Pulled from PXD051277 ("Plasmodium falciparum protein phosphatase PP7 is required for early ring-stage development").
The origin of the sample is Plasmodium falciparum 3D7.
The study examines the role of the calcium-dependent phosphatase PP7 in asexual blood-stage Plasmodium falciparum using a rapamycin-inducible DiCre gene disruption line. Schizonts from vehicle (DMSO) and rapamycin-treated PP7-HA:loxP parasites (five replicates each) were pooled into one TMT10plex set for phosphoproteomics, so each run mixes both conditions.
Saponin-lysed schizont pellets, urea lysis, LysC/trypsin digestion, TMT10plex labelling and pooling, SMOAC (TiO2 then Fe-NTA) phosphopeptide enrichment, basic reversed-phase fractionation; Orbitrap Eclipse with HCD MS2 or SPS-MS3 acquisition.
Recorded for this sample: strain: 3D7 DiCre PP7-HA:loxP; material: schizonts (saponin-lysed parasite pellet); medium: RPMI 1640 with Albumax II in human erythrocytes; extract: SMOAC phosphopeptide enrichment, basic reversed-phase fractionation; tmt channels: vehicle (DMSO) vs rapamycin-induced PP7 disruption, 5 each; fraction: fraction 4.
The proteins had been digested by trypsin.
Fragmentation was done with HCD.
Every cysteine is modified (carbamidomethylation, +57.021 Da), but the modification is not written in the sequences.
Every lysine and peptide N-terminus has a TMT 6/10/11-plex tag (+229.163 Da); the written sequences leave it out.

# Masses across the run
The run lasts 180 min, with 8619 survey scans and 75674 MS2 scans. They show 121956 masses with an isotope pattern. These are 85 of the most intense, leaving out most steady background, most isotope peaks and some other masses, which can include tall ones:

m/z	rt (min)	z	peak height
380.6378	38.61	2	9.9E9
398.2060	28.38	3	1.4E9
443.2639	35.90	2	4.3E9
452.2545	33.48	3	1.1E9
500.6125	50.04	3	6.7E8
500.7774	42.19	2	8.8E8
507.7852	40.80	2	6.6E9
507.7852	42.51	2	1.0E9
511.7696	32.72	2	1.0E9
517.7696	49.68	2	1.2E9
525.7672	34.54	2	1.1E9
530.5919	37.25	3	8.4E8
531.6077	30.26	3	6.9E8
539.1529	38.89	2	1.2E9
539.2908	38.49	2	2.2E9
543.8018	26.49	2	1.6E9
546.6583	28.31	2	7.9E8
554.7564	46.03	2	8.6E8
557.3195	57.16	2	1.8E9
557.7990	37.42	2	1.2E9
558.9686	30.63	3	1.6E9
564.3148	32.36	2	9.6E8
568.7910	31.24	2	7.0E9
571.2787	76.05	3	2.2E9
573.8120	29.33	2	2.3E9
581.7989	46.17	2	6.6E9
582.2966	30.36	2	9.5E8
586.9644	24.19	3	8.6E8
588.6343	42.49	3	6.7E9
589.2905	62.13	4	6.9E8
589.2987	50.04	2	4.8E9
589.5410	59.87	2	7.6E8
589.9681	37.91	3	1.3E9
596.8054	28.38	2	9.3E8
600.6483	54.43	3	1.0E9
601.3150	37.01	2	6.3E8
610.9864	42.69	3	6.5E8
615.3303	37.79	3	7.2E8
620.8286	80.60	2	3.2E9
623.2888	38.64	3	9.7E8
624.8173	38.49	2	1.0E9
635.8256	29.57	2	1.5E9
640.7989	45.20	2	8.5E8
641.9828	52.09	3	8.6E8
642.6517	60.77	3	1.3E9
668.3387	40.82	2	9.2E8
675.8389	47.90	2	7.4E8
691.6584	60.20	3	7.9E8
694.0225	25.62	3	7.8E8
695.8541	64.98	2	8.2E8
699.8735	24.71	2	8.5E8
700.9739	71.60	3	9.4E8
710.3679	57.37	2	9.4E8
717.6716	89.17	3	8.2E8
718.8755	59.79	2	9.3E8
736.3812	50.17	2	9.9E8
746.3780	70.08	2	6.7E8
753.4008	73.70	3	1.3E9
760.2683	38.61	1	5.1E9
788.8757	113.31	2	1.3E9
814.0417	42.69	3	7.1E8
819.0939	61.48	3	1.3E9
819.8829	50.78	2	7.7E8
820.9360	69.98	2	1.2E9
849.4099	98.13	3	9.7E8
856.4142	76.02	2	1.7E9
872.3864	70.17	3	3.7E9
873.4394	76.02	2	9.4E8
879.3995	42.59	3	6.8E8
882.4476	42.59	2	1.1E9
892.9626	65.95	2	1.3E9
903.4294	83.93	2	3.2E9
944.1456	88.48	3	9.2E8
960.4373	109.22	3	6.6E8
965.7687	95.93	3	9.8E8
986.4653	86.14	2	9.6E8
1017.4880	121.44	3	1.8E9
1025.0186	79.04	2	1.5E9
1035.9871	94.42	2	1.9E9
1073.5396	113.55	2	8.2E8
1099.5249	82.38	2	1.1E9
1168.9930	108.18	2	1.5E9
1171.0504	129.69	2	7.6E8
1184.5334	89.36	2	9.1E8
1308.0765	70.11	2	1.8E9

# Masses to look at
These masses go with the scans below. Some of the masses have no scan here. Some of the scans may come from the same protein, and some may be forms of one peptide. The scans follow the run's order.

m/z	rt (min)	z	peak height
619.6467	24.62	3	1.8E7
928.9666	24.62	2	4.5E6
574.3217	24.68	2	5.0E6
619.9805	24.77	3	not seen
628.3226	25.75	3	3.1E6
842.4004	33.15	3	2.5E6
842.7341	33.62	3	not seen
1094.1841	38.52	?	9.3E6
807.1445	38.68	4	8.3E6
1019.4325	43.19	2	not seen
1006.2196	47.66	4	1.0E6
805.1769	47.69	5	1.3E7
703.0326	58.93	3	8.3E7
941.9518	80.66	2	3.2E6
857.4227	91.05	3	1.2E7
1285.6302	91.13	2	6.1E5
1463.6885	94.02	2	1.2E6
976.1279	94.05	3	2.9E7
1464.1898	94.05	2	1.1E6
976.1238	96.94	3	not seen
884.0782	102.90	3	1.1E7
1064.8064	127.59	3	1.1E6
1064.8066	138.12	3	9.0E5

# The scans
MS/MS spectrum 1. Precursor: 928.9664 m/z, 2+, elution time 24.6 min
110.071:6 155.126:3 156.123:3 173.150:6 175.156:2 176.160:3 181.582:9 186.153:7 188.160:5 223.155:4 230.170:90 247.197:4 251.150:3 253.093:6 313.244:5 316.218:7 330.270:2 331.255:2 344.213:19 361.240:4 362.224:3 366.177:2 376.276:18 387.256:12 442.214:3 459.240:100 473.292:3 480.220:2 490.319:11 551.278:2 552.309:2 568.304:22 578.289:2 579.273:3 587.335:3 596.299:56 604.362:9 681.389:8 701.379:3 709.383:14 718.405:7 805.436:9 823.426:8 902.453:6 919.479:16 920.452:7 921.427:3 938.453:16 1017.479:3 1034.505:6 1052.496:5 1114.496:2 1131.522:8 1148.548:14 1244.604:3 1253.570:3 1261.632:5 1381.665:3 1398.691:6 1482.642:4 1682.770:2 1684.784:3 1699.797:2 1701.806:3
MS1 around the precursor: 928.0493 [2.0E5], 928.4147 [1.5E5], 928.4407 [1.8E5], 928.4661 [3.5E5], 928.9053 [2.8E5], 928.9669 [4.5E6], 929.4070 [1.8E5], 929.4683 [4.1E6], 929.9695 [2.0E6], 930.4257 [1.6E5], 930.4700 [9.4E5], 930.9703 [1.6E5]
Proposed peptide: NDHINDNSNNNK
Confidence in the match: 0.99
Alternatives: none in contention
From: Uncharacterized protein (PF3D7_0319900, O97279)
Peak labels: immonium H at 110.071, internal HI-CO at 223.155, intact tag at 230.170, internal HI at 251.150, internal DH at 253.093, a1 at 316.218, b1 at 344.213, internal DHI at 366.177, y1 at 376.276, b2-NH3 at 442.214, b2 at 459.240, y2-NH3 at 473.292, internal DHIN at 480.220, y2 at 490.319, a3 at 568.304, b3-H2O at 578.289, b3-NH3 at 579.273, y3-NH3 at 587.335, b3 at 596.299, y3 at 604.362, a4 at 681.389, y4-NH3 at 701.379, b4 at 709.383, y4 at 718.405, y5 at 805.436, b5 at 823.426, y6-NH3 at 902.453, y6 at 919.479, parent-NH3²⁺ at 920.452, b6-NH3 at 921.427, b6 at 938.453, y7-NH3 at 1017.479, y7 at 1034.505, b7 at 1052.496, y8-NH3 at 1131.522, y8 at 1148.548, y9-NH3 at 1244.604, b9 at 1253.570, y9 at 1261.632, y10-NH3 at 1381.665, y10 at 1398.691

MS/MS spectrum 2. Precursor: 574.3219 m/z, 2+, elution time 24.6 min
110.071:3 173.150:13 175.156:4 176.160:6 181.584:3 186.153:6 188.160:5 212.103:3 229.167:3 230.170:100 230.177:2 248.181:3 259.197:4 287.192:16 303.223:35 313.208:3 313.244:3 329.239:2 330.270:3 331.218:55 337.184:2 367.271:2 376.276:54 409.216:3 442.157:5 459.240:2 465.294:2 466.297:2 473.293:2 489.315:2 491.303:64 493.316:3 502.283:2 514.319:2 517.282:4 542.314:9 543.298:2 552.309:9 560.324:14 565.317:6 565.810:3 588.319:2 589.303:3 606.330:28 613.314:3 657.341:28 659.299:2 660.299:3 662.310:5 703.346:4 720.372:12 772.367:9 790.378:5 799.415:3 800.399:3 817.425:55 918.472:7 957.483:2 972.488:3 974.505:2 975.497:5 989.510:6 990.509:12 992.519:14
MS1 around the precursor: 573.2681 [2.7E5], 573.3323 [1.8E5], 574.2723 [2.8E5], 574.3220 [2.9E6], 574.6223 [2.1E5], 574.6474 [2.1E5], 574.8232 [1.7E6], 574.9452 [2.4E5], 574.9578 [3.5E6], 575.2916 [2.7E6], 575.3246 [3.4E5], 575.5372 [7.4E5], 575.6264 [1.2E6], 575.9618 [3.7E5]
Proposed peptide: not identified

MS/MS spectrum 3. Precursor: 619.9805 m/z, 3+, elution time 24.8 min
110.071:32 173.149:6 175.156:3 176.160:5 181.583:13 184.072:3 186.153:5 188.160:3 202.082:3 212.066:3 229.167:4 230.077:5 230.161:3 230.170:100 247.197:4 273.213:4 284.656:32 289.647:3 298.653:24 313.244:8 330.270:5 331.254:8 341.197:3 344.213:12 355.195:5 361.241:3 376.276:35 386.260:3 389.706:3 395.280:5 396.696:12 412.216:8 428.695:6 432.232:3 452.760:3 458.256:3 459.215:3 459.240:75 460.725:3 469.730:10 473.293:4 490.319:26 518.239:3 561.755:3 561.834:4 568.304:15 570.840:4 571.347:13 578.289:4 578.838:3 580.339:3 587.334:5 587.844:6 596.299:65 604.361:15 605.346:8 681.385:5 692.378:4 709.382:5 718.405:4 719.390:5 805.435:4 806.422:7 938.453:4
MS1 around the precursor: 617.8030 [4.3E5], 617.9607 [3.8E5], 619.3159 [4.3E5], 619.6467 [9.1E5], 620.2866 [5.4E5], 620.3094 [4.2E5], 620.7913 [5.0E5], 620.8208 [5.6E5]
Proposed peptide: NDHINDNSNNNK as its M+1 isotope
Confidence in the match: 0.98
Alternatives: none in contention
From: Uncharacterized protein (PF3D7_0319900, O97279)
Peak labels: immonium H at 110.071, internal NS-H2O at 184.072, internal NS at 202.082, internal ND at 230.077, intact tag at 230.170, b3-H2O²⁺ at 289.647, b3²⁺ at 298.653, b1 at 344.213, b4²⁺ at 355.195, y1 at 376.276, b5²⁺ at 412.216, b2 at 459.240, b6-H2O²⁺ at 460.725, b6²⁺ at 469.730, y2-NH3 at 473.293, y2 at 490.319, b7-NH3²⁺ at 518.239, b8-NH3²⁺ at 561.755, a3 at 568.304, b3-H2O at 578.289, y3-NH3 at 587.334, b3 at 596.299, y3 at 604.361, a4 at 681.385, b4 at 709.382, y4 at 718.405, y5 at 805.435, b6 at 938.453

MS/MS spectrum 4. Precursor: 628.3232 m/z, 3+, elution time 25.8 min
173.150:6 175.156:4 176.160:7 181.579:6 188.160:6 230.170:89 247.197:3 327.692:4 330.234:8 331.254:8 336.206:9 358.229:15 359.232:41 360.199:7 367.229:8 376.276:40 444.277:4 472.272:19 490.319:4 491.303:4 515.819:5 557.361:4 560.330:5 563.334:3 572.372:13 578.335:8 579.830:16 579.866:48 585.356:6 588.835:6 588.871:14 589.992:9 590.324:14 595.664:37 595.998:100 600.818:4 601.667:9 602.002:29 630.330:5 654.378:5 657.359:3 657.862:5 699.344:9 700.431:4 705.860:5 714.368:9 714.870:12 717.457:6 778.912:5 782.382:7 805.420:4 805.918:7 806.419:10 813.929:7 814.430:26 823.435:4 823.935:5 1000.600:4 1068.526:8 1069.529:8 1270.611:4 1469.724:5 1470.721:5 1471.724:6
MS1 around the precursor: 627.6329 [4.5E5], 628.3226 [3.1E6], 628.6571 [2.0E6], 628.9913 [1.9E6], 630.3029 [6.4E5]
Proposed peptide: QNLS(ph)QGNDQGRK
Confidence in the match: 0.99
Alternatives: none in contention
From: Phosphatidylinositol transfer protein, putative (PF3D7_1351000, Q8IDI9)
Peak labels: intact tag at 230.170, a1 at 330.234, b1 at 358.229, y4²⁺ at 359.232, y1 at 376.276, a2 at 444.277, b2 at 472.272, a3 at 557.361, y3-NH3 at 572.372, b3 at 585.356, parent-H3PO4³⁺ at 595.664, y9-H3PO4²⁺ at 600.818, b4-H3PO4 at 654.378, y10-H3PO4²⁺ at 657.359, y10-H3PO4²⁺ M+1 at 657.862, y4-NH3 at 700.431, y4 at 717.457, b8-H3PO4 at 1068.526, b8-H3PO4 M+1 at 1069.529

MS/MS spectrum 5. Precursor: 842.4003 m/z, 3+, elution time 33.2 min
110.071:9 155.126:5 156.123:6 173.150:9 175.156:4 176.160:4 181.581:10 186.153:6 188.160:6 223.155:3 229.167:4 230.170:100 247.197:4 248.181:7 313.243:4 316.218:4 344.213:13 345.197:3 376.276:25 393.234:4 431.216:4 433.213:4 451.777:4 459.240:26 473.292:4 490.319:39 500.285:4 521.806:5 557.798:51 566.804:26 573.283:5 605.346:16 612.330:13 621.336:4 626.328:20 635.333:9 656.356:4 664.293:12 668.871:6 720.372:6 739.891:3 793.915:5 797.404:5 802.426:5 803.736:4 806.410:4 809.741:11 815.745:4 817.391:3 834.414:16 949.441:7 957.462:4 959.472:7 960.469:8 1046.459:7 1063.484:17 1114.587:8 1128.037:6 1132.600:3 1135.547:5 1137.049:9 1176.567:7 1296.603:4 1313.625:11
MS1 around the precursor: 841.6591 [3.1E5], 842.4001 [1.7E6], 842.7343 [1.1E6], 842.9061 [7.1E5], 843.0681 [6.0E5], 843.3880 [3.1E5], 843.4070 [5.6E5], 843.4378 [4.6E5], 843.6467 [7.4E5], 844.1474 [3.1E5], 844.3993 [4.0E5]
Proposed peptide: NDNKS(ph)DHINDNDDNK
Confidence in the match: 0.99
Alternatives: none in contention
From: Uncharacterized protein (PF3D7_0319900, O97279)
Peak labels: immonium H at 110.071, intact tag at 230.170, a1 at 316.218, b1 at 344.213, y1 at 376.276, b2 at 459.240, y2-NH3 at 473.292, y2 at 490.319, b5-H3PO4²⁺ at 500.285, b6-H3PO4²⁺ at 557.798, b3 at 573.283, y3 at 605.346, b7-H3PO4²⁺ at 626.328, y4 at 720.372, b9-H3PO4²⁺ at 739.891, b10-H3PO4²⁺ at 797.404, parent-H3PO4³⁺ at 809.741, y5-NH3 at 817.391, y5 at 834.414, y6 at 949.441, y7-NH3 at 1046.459, y7 at 1063.484, b6-H3PO4 at 1114.587, y8 at 1176.567, y9-NH3 at 1296.603, y9 at 1313.625

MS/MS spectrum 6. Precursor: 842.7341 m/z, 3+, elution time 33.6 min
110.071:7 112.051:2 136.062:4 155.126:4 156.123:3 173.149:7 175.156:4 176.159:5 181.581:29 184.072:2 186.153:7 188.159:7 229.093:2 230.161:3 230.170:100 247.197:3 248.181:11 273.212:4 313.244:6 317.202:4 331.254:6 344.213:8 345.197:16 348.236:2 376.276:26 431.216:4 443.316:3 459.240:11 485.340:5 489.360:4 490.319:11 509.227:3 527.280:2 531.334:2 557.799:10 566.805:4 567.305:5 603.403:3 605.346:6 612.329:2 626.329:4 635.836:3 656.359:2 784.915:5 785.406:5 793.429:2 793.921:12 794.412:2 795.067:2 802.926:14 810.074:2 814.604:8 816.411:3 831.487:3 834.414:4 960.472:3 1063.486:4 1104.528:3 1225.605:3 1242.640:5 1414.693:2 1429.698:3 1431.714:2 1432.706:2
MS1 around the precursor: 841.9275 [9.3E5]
Proposed peptide: NDNKS(ph)DHINDNDDNK as its M+1 isotope
Confidence in the match: 0.99
Alternatives: none in contention
From: Uncharacterized protein (PF3D7_0319900, O97279)
Peak labels: immonium H at 110.071, intact tag at 230.170, b1 at 344.213, y1 at 376.276, b2 at 459.240, y2 at 490.319, b6-H3PO4²⁺ at 557.799, y3 at 605.346, b7-H3PO4²⁺ at 626.329, y5-H2O at 816.411, y5 at 834.414, y7 at 1063.486

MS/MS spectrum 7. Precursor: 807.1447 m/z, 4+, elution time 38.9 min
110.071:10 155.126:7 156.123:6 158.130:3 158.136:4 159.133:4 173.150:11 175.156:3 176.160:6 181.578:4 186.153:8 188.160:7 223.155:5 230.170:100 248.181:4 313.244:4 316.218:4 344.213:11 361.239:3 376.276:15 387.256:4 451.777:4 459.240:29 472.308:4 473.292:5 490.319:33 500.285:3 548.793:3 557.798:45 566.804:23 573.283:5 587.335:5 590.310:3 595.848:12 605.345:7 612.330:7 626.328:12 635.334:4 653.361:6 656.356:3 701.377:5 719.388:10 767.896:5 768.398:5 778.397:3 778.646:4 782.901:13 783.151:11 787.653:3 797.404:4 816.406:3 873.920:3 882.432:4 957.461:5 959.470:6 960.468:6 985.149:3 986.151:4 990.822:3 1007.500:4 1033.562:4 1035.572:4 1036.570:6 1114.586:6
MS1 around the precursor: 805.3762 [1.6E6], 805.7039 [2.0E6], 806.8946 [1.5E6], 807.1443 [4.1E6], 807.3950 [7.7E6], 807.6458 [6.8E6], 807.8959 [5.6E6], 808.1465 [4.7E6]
Against scan 5, this peptide measures about 700.37 Da heavier. Recurring here: that scan's b1, b2, b3, y1, y2 and y3.
Proposed peptide: NDNKS(ph)DHINDNDDNKNDNK
Confidence in the match: 0.99
Alternatives: none in contention
From: Uncharacterized protein (PF3D7_0319900, O97279)
Peak labels: immonium H at 110.071, intact tag at 230.170, a1 at 316.218, b1 at 344.213, y1 at 376.276, b2 at 459.240, y2-H2O at 472.308, y2-NH3 at 473.292, y2 at 490.319, b5-H3PO4²⁺ at 500.285, b6-H3PO4²⁺ at 557.798, b3 at 573.283, y3-H2O at 587.335, y6²⁺ at 595.848, y3 at 605.345, y7²⁺ at 653.361, y4-H2O at 701.377, y4 at 719.388, y9²⁺ at 767.896, y9²⁺ M+1 at 768.398, b10-H3PO4²⁺ at 797.404, y10-H2O²⁺ at 816.406, y11-NH3²⁺ at 873.920, y11²⁺ at 882.432, y13²⁺ at 1007.500, b6-H3PO4 at 1114.586

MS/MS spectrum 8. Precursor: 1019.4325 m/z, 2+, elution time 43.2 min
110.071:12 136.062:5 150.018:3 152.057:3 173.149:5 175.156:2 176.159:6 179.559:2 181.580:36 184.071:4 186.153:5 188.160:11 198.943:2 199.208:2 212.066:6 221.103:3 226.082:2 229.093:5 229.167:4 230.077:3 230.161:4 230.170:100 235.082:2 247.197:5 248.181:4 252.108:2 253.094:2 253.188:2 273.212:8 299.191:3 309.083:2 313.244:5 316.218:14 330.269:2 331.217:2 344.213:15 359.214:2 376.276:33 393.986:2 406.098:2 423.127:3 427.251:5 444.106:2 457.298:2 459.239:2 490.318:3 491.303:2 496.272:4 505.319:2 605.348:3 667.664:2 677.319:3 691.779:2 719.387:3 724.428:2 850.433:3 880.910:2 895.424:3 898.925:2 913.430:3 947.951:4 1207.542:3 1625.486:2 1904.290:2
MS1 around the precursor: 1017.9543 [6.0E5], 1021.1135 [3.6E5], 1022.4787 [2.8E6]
Proposed peptide: NMS(ph)NGNNM(ox)MNNDK
Confidence in the match: 0.55
Alternatives: NM(ox)S(ph)NGNNMMNNDK, probability 0.15
Positional isomers that this scan does not fully resolve.
From: Phosphatidylinositol transfer protein, putative (PF3D7_1351000, Q8IDI9), if the peptide is right
Peak labels, assuming the first: intact tag at 230.170, a1 at 316.218, b1 at 344.213, y1 at 376.276, y2 at 491.303, y3 at 605.348, y4 at 719.387, y5 at 850.433, y8-H2O at 1207.542

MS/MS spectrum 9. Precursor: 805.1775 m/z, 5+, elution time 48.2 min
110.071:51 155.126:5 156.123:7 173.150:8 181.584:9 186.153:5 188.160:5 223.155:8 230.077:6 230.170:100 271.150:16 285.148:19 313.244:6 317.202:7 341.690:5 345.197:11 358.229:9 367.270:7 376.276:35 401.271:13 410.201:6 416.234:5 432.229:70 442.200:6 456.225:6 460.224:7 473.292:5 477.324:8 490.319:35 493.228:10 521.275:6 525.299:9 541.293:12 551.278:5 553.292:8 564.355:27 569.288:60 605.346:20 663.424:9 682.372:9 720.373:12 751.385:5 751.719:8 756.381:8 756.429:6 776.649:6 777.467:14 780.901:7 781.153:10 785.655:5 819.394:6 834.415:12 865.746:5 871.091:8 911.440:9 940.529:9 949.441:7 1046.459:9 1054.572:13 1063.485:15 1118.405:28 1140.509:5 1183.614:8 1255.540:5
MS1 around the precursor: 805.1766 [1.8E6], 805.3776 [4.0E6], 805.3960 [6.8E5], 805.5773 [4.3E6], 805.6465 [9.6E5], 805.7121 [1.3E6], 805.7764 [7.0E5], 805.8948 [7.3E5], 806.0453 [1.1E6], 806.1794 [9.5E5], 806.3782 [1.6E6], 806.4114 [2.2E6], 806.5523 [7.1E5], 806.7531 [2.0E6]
Compared with scan 5, the neutral mass is about 1496.67 Da heavier. The peaks in common include scan 5's y1, y2, y3, y4, y5, y6 and y7.
Proposed peptide: SDHINDNDDNKNDNKS(ph)DHINDNDDNK
Confidence in the match: 0.99
Alternatives: none in contention
From: Uncharacterized protein (PF3D7_0319900, O97279)
Peak labels: immonium H at 110.071, internal ND at 230.077, intact tag at 230.170, b3²⁺ at 285.148, b1 at 317.202, b4²⁺ at 341.690, y1 at 376.276, b2 at 432.229, b6²⁺ at 456.225, y2-NH3 at 473.292, y2 at 490.319, a3 at 541.293, b3-H2O at 551.278, b3 at 569.288, y3 at 605.346, b4 at 682.372, y4 at 720.373, y5 at 834.415, b6 at 911.440, y6 at 949.441, y7-NH3 at 1046.459, y7 at 1063.485, b8 at 1140.509, b9 at 1255.540

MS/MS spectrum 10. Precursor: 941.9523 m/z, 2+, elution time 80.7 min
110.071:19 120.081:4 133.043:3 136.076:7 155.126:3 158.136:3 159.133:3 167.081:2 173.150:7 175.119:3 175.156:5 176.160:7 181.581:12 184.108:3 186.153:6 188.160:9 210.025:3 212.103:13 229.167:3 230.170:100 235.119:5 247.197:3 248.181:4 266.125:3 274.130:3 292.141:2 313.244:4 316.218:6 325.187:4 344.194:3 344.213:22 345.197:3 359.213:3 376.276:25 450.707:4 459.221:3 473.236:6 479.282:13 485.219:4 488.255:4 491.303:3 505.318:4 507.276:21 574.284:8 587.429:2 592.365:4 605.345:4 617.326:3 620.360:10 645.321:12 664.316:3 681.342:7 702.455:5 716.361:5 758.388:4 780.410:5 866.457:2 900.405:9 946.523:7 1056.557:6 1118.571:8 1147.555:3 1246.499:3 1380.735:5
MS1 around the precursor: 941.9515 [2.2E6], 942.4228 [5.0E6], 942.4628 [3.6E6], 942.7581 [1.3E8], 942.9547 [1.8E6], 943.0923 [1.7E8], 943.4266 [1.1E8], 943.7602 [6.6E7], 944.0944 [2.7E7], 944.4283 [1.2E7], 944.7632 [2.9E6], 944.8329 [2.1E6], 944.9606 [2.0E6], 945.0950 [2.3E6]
Proposed peptide: NYIT(ph)SENFNDK
Confidence in the match: 0.50
Alternatives: NYITS(ph)ENFNDK, probability 0.50
Positional isomers that this scan does not fully resolve.
From: Phosphatidylinositol transfer protein, putative (PF3D7_1351000, Q8IDI9)
Peak labels, assuming the first: immonium F at 120.081, immonium Y at 136.076, intact tag at 230.170, a1 at 316.218, b1 at 344.213, y1 at 376.276, a2 at 479.282, y2 at 491.303, b2 at 507.276, a3 at 592.365, y3 at 605.345, b3 at 620.360, y5 at 866.457

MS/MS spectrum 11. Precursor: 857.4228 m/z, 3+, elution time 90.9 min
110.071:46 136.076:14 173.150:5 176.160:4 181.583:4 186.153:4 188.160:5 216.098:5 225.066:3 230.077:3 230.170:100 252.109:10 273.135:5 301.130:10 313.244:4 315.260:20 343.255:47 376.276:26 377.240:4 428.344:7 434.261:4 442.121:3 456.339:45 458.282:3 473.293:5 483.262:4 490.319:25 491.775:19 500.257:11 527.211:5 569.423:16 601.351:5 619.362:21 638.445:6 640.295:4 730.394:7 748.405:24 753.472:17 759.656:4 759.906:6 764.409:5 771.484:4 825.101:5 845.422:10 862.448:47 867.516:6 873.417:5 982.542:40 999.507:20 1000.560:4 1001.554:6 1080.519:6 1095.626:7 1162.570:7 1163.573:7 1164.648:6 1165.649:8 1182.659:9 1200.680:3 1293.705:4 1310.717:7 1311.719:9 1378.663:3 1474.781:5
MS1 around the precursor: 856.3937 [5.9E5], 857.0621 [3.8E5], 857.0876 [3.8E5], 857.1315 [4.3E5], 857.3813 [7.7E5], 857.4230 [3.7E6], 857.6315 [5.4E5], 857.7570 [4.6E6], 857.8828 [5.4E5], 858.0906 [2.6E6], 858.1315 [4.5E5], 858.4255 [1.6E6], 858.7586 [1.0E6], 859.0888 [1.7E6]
Proposed peptide: LILS(ph)DNDLSQYHNEENK
Confidence in the match: 0.99
Alternatives: none in contention
From: Phosphatidylinositol transfer protein, putative (PF3D7_1351000, Q8IDI9)
Peak labels: immonium H at 110.071, immonium Y at 136.076, internal SQ at 216.098, internal DN at 230.077, intact tag at 230.170, internal HN at 252.109, internal YH-CO at 273.135, internal YH at 301.130, a1 at 315.260, b1 at 343.255, y1 at 376.276, a2 at 428.344, b2 at 456.339, y2-NH3 at 473.293, y2 at 490.319, y6²⁺ at 500.257, b3 at 569.423, y3-H2O at 601.351, y3 at 619.362, b4-H3PO4 at 638.445, y4-H2O at 730.394, y4 at 748.405, b5-H3PO4 at 753.472, y5-NH3 at 845.422, y5 at 862.448, b6-H3PO4 at 867.516, b7-H3PO4 at 982.542, y6 at 999.507, b7 at 1080.519, b8-H3PO4 at 1095.626, y7 at 1162.570, y7 M+1 at 1163.573, b9-H3PO4 at 1182.659, b10-H3PO4 at 1310.717, b10-H3PO4 M+1 at 1311.719

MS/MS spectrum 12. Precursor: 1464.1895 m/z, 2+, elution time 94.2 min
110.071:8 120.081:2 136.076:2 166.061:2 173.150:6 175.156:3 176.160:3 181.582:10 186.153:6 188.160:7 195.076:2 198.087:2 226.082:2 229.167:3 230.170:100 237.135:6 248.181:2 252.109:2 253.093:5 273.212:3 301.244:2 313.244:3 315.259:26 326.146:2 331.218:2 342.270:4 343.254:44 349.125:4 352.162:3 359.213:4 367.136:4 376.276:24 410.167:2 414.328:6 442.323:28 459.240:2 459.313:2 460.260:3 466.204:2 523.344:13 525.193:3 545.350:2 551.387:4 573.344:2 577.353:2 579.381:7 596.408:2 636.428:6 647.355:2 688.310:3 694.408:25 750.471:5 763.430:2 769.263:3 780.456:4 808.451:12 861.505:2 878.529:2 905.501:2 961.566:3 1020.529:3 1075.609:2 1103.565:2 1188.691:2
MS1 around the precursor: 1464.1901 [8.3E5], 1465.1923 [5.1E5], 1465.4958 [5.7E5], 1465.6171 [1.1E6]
Proposed peptide: IVHDNPDT(ph)NDEDINM(ox)QNLFK as its M+1 isotope
Confidence in the match: 0.98
Alternatives: none in contention
From: eIF3h C-terminal domain-containing protein (PF3D7_1419700, Q8ILQ3)
Peak labels: immonium H at 110.071, immonium F at 120.081, intact tag at 230.170, internal VH at 237.135, internal HD at 253.093, a1 at 315.259, b1 at 343.254, internal VHD at 352.162, internal HDN at 367.136, y1 at 376.276, a2 at 414.328, b2 at 442.323, internal VHDN at 466.204, y2 at 523.344, a3 at 551.387, b3 at 579.381, y3 at 636.428, b4 at 694.408, y4 at 750.471, a5 at 780.456, b5 at 808.451, y5-NH3 at 861.505, y5 at 878.529, b6 at 905.501, y6-CH4SO at 961.566, b7 at 1020.529, y7-CH4SO at 1075.609, b8-H3PO4 at 1103.565, y8-CH4SO at 1188.691

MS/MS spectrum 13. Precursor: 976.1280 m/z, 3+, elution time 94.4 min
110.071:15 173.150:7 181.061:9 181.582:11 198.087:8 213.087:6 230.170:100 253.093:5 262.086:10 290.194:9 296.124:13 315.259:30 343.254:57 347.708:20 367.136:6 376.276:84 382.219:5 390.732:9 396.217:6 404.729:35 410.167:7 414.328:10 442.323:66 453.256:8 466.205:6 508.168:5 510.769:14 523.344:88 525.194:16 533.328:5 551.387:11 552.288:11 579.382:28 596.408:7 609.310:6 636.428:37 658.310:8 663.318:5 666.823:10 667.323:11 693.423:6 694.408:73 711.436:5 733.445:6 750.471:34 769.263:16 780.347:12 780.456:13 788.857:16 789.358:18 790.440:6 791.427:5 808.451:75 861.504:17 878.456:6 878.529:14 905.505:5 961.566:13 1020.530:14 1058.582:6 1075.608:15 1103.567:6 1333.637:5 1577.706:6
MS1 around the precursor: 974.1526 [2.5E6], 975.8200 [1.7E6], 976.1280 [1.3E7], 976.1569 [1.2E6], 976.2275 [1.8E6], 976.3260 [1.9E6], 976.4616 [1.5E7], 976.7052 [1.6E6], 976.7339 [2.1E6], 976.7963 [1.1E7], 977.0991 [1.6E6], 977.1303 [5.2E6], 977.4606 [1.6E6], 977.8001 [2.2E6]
Proposed peptide: IVHDNPDT(ph)NDEDINM(ox)QNLFK
Confidence in the match: 0.99
Alternatives: none in contention
From: eIF3h C-terminal domain-containing protein (PF3D7_1419700, Q8ILQ3)
Peak labels: immonium H at 110.071, internal PD at 213.087, intact tag at 230.170, internal HD at 253.093, internal NM(ox) at 262.086, b3²⁺ at 290.194, a1 at 315.259, b1 at 343.254, b4²⁺ at 347.708, internal HDN at 367.136, y1 at 376.276, b5-NH3²⁺ at 396.217, b5²⁺ at 404.729, a2 at 414.328, b2 at 442.323, b6²⁺ at 453.256, internal VHDN at 466.205, b7²⁺ at 510.769, y2 at 523.344, a3 at 551.387, b8-H3PO4²⁺ at 552.288, b3 at 579.382, b9-H3PO4²⁺ at 609.310, y3 at 636.428, b10-H3PO4²⁺ at 666.823, b10-H3PO4²⁺ M+1 at 667.323, b4 at 694.408, y4-NH3 at 733.445, y4 at 750.471, a5 at 780.456, b12-H3PO4²⁺ at 788.857, b12-H3PO4²⁺ M+1 at 789.358, b5-H2O at 790.440, b5-NH3 at 791.427, b5 at 808.451, y5-NH3 at 861.504, y5 at 878.529, b6 at 905.505, y6-CH4SO at 961.566, b7 at 1020.530, y7-CH4SO at 1075.608, b8-H3PO4 at 1103.567

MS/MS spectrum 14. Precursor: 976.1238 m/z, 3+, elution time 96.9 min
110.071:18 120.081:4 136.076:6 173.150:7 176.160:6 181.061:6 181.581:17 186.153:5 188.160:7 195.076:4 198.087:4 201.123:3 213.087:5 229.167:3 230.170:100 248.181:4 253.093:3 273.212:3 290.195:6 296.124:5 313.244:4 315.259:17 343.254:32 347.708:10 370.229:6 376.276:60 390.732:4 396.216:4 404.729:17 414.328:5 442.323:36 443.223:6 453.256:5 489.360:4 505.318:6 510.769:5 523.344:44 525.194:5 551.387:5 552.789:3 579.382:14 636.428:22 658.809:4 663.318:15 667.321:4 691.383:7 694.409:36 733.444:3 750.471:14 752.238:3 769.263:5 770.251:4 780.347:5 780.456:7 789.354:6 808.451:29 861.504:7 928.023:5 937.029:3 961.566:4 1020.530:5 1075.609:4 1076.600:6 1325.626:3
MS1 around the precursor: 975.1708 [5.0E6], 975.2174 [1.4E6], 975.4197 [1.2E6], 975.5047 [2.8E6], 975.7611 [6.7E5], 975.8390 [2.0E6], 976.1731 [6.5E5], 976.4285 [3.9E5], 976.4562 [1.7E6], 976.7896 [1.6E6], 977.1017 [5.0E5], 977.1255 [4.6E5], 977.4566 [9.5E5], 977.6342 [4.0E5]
Same precursor as scan 13, but 3 min later. Shared peaks include that scan's b5²⁺, b6²⁺, b7, b7²⁺, y1, y2, y3 and y4.
Proposed peptide: IVHDNPDT(ph)NDEDINM(ox)QNLFK
Confidence in the match: 0.99
Alternatives: none in contention
From: eIF3h C-terminal domain-containing protein (PF3D7_1419700, Q8ILQ3)
Peak labels: immonium H at 110.071, immonium F at 120.081, internal PD at 213.087, intact tag at 230.170, internal HD at 253.093, b3²⁺ at 290.195, a1 at 315.259, b1 at 343.254, b4²⁺ at 347.708, y1 at 376.276, b5-NH3²⁺ at 396.216, b5²⁺ at 404.729, a2 at 414.328, b2 at 442.323, b6²⁺ at 453.256, b7²⁺ at 510.769, y2 at 523.344, a3 at 551.387, b3 at 579.382, y3 at 636.428, b4 at 694.409, y4-NH3 at 733.444, y4 at 750.471, a5 at 780.456, b5 at 808.451, y5-NH3 at 861.504, y6-CH4SO at 961.566, b7 at 1020.530, y7-CH4SO at 1075.609

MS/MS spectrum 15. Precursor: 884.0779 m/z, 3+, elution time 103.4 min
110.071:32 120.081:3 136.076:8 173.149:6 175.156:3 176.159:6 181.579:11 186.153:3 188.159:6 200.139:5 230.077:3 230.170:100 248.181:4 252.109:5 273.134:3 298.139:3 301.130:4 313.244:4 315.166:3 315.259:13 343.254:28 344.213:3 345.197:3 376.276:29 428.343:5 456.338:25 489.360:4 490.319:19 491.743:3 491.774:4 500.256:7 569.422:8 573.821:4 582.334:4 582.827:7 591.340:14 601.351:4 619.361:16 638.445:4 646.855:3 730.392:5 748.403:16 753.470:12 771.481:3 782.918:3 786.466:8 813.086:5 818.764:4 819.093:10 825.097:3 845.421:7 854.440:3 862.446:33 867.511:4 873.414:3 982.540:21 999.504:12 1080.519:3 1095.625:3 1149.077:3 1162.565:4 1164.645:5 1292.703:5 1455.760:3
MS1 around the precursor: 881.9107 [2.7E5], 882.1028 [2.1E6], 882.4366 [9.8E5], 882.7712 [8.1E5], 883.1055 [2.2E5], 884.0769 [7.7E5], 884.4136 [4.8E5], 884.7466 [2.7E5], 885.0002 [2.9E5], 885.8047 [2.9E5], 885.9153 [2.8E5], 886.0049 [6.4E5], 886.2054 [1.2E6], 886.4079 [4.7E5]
Against scan 11, the neutral mass is about 79.97 Da heavier. Recurring here: scan 11's y1, y2, y3, y4, y5, y6, y6²⁺ and y7.
Proposed peptide: LILS(ph)DNDLS(ph)QYHNEENK
Confidence in the match: 0.95
Alternatives: none in contention
From: Phosphatidylinositol transfer protein, putative (PF3D7_1351000, Q8IDI9)
Peak labels: immonium H at 110.071, immonium Y at 136.076, internal DN at 230.077, intact tag at 230.170, internal HN at 252.109, internal YH-CO at 273.134, internal YH at 301.130, a1 at 315.259, b1 at 343.254, y1 at 376.276, a2 at 428.343, b2 at 456.338, y2 at 490.319, y6-NH3²⁺ at 491.743, y6²⁺ at 500.256, b3 at 569.422, y3-H2O at 601.351, y3 at 619.361, b4-H3PO4 at 638.445, y4-H2O at 730.392, y4 at 748.403, b5-H3PO4 at 753.470, y5-NH3 at 845.421, y5 at 862.446, b6-H3PO4 at 867.511, b7-H3PO4 at 982.540, y6 at 999.504, b7 at 1080.519, b8-H3PO4 at 1095.625, y7 at 1162.565

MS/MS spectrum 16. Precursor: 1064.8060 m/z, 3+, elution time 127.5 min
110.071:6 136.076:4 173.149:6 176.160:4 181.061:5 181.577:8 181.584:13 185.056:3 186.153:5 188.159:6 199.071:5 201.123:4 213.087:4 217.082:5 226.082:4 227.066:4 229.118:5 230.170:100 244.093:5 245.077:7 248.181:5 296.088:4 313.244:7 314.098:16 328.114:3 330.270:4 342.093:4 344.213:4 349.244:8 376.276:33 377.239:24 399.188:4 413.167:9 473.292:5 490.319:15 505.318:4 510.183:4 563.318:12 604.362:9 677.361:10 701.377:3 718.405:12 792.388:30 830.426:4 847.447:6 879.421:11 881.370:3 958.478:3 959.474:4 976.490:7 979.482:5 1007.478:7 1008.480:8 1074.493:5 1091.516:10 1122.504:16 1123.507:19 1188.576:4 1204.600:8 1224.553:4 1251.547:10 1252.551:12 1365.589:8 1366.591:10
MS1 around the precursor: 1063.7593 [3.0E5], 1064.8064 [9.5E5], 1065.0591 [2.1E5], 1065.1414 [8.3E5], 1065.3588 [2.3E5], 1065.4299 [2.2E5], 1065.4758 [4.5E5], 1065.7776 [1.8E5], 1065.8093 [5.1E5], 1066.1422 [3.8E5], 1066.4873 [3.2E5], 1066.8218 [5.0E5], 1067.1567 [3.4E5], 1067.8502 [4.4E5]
Proposed peptide: FWNDSQDENVT(ph)DDILDEENNNK
Confidence in the match: 0.99
Alternatives: none in contention
From: Phosphatidylinositol transfer protein, putative (PF3D7_1351000, Q8IDI9)
Peak labels: internal DI-CO at 201.123, internal DE-CO at 217.082, internal DE-H2O at 227.066, internal DI at 229.118, intact tag at 230.170, internal QD at 244.093, internal DE at 245.077, a1 at 349.244, y1 at 376.276, b1 at 377.239, y2-NH3 at 473.292, y2 at 490.319, b2 at 563.318, y3 at 604.362, b3 at 677.361, y4-NH3 at 701.377, y4 at 718.405, b4 at 792.388, y5-NH3 at 830.426, y5 at 847.447, b5 at 879.421, y6-H2O at 958.478, y6-H2O M+1 at 959.474, y6 at 976.490, a6 at 979.482, b6 at 1007.478, b6 M+1 at 1008.480, y7-NH3 at 1074.493, y7 at 1091.516, b7 at 1122.504, b7 M+1 at 1123.507, y8 at 1204.600, b8 at 1251.547, b8 M+1 at 1252.551, b9 at 1365.589, b9 M+1 at 1366.591

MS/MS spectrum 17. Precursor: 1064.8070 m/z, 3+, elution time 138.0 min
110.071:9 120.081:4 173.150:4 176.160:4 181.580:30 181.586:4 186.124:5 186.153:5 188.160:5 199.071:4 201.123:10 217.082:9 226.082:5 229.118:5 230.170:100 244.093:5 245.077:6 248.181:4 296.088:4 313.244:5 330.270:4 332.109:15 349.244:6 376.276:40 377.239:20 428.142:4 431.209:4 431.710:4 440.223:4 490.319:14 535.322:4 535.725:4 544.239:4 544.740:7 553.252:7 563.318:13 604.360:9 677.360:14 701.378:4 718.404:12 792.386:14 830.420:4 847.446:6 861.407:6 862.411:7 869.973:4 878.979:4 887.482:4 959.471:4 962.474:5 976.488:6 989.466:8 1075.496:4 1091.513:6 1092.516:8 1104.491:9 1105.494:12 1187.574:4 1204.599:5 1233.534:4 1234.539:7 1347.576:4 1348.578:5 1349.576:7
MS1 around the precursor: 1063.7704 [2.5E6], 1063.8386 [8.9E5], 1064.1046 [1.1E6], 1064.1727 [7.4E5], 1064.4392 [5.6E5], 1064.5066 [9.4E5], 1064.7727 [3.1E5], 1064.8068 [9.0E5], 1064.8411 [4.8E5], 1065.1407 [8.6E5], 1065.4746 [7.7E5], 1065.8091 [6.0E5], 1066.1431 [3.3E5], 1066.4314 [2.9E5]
Same precursor as scan 16, but 10 min later. A modification may sit on another residue here, which would move the fragments between the two sites. Shared peaks include that scan's y1, y2, y3, y4, y5, y6, y7 and y8.
Proposed peptide: FWNDS(ph)QDENVTDDILDEENNNK
Confidence in the match: 0.99
Alternatives: none in contention
From: Phosphatidylinositol transfer protein, putative (PF3D7_1351000, Q8IDI9)
Peak labels: immonium F at 120.081, intact tag at 230.170, internal TDD at 332.109, a1 at 349.244, y1 at 376.276, b1 at 377.239, y2 at 490.319, a2 at 535.322, b2 at 563.318, y3 at 604.360, b3 at 677.360, y4-NH3 at 701.378, y4 at 718.404, b4 at 792.386, y5-NH3 at 830.420, y5 at 847.446, b5-H3PO4 at 861.407, y6 at 976.488, b6-H3PO4 at 989.466, y7 at 1091.513, y7 M+1 at 1092.516, b7-H3PO4 at 1104.491, y8-NH3 at 1187.574, y8 at 1204.599, b8-H3PO4 at 1233.534, b9-H3PO4 at 1347.576, b9-H3PO4 M+1 at 1348.578, b9-H3PO4 M+2 at 1349.576

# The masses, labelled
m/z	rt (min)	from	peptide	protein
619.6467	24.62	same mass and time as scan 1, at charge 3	NDHINDNSNNNK	Uncharacterized protein (O97279)
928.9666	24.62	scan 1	NDHINDNSNNNK	Uncharacterized protein (O97279)
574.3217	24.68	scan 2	unknown	-
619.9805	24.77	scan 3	NDHINDNSNNNK as its M+1 isotope	Uncharacterized protein (O97279)
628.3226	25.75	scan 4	QNLS(ph)QGNDQGRK	Phosphatidylinositol transfer protein, putative (Q8IDI9)
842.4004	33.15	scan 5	NDNKS(ph)DHINDNDDNK	Uncharacterized protein (O97279)
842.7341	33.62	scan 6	NDNKS(ph)DHINDNDDNK as its M+1 isotope	Uncharacterized protein (O97279)
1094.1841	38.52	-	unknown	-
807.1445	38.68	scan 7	NDNKS(ph)DHINDNDDNKNDNK	Uncharacterized protein (O97279)
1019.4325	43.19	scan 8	NMS(ph)NGNNM(ox)MNNDK (uncertain)	Phosphatidylinositol transfer protein, putative (Q8IDI9), if the peptide is right
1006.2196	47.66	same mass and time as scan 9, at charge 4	SDHINDNDDNKNDNKS(ph)DHINDNDDNK	Uncharacterized protein (O97279)
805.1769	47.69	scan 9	SDHINDNDDNKNDNKS(ph)DHINDNDDNK	Uncharacterized protein (O97279)
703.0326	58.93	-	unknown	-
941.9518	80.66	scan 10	NYIT(ph)SENFNDK (site uncertain)	Phosphatidylinositol transfer protein, putative (Q8IDI9)
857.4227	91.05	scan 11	LILS(ph)DNDLSQYHNEENK	Phosphatidylinositol transfer protein, putative (Q8IDI9)
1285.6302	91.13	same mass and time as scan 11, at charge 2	LILS(ph)DNDLSQYHNEENK	Phosphatidylinositol transfer protein, putative (Q8IDI9)
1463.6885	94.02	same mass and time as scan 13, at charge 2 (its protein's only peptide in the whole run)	IVHDNPDT(ph)NDEDINM(ox)QNLFK	eIF3h C-terminal domain-containing protein (Q8ILQ3) (rests on one peptide)
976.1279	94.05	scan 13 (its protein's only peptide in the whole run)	IVHDNPDT(ph)NDEDINM(ox)QNLFK	eIF3h C-terminal domain-containing protein (Q8ILQ3) (rests on one peptide)
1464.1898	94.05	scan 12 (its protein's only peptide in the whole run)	IVHDNPDT(ph)NDEDINM(ox)QNLFK as its M+1 isotope	eIF3h C-terminal domain-containing protein (Q8ILQ3) (rests on one peptide)
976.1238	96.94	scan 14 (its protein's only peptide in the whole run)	IVHDNPDT(ph)NDEDINM(ox)QNLFK	eIF3h C-terminal domain-containing protein (Q8ILQ3) (rests on one peptide)
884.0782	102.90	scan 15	LILS(ph)DNDLS(ph)QYHNEENK	Phosphatidylinositol transfer protein, putative (Q8IDI9)
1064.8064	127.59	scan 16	FWNDSQDENVT(ph)DDILDEENNNK	Phosphatidylinositol transfer protein, putative (Q8IDI9)
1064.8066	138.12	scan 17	FWNDS(ph)QDENVTDDILDEENNNK	Phosphatidylinositol transfer protein, putative (Q8IDI9)

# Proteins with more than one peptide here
- Scans 1, 3, 5, 6, 7 and 9: 4 peptides of Uncharacterized protein (PF3D7_0319900, O97279). These scans cover residues 142-171 and 176-187 of its 314 residues.
- Scans 4, 10, 11, 15, 16 and 17: 4 peptides of Phosphatidylinositol transfer protein, putative (PF3D7_1351000, Q8IDI9). These scans cover residues 266-287, 367-378, 825-841 and 931-941 of its 1860 residues. Scan 8 may belong here too.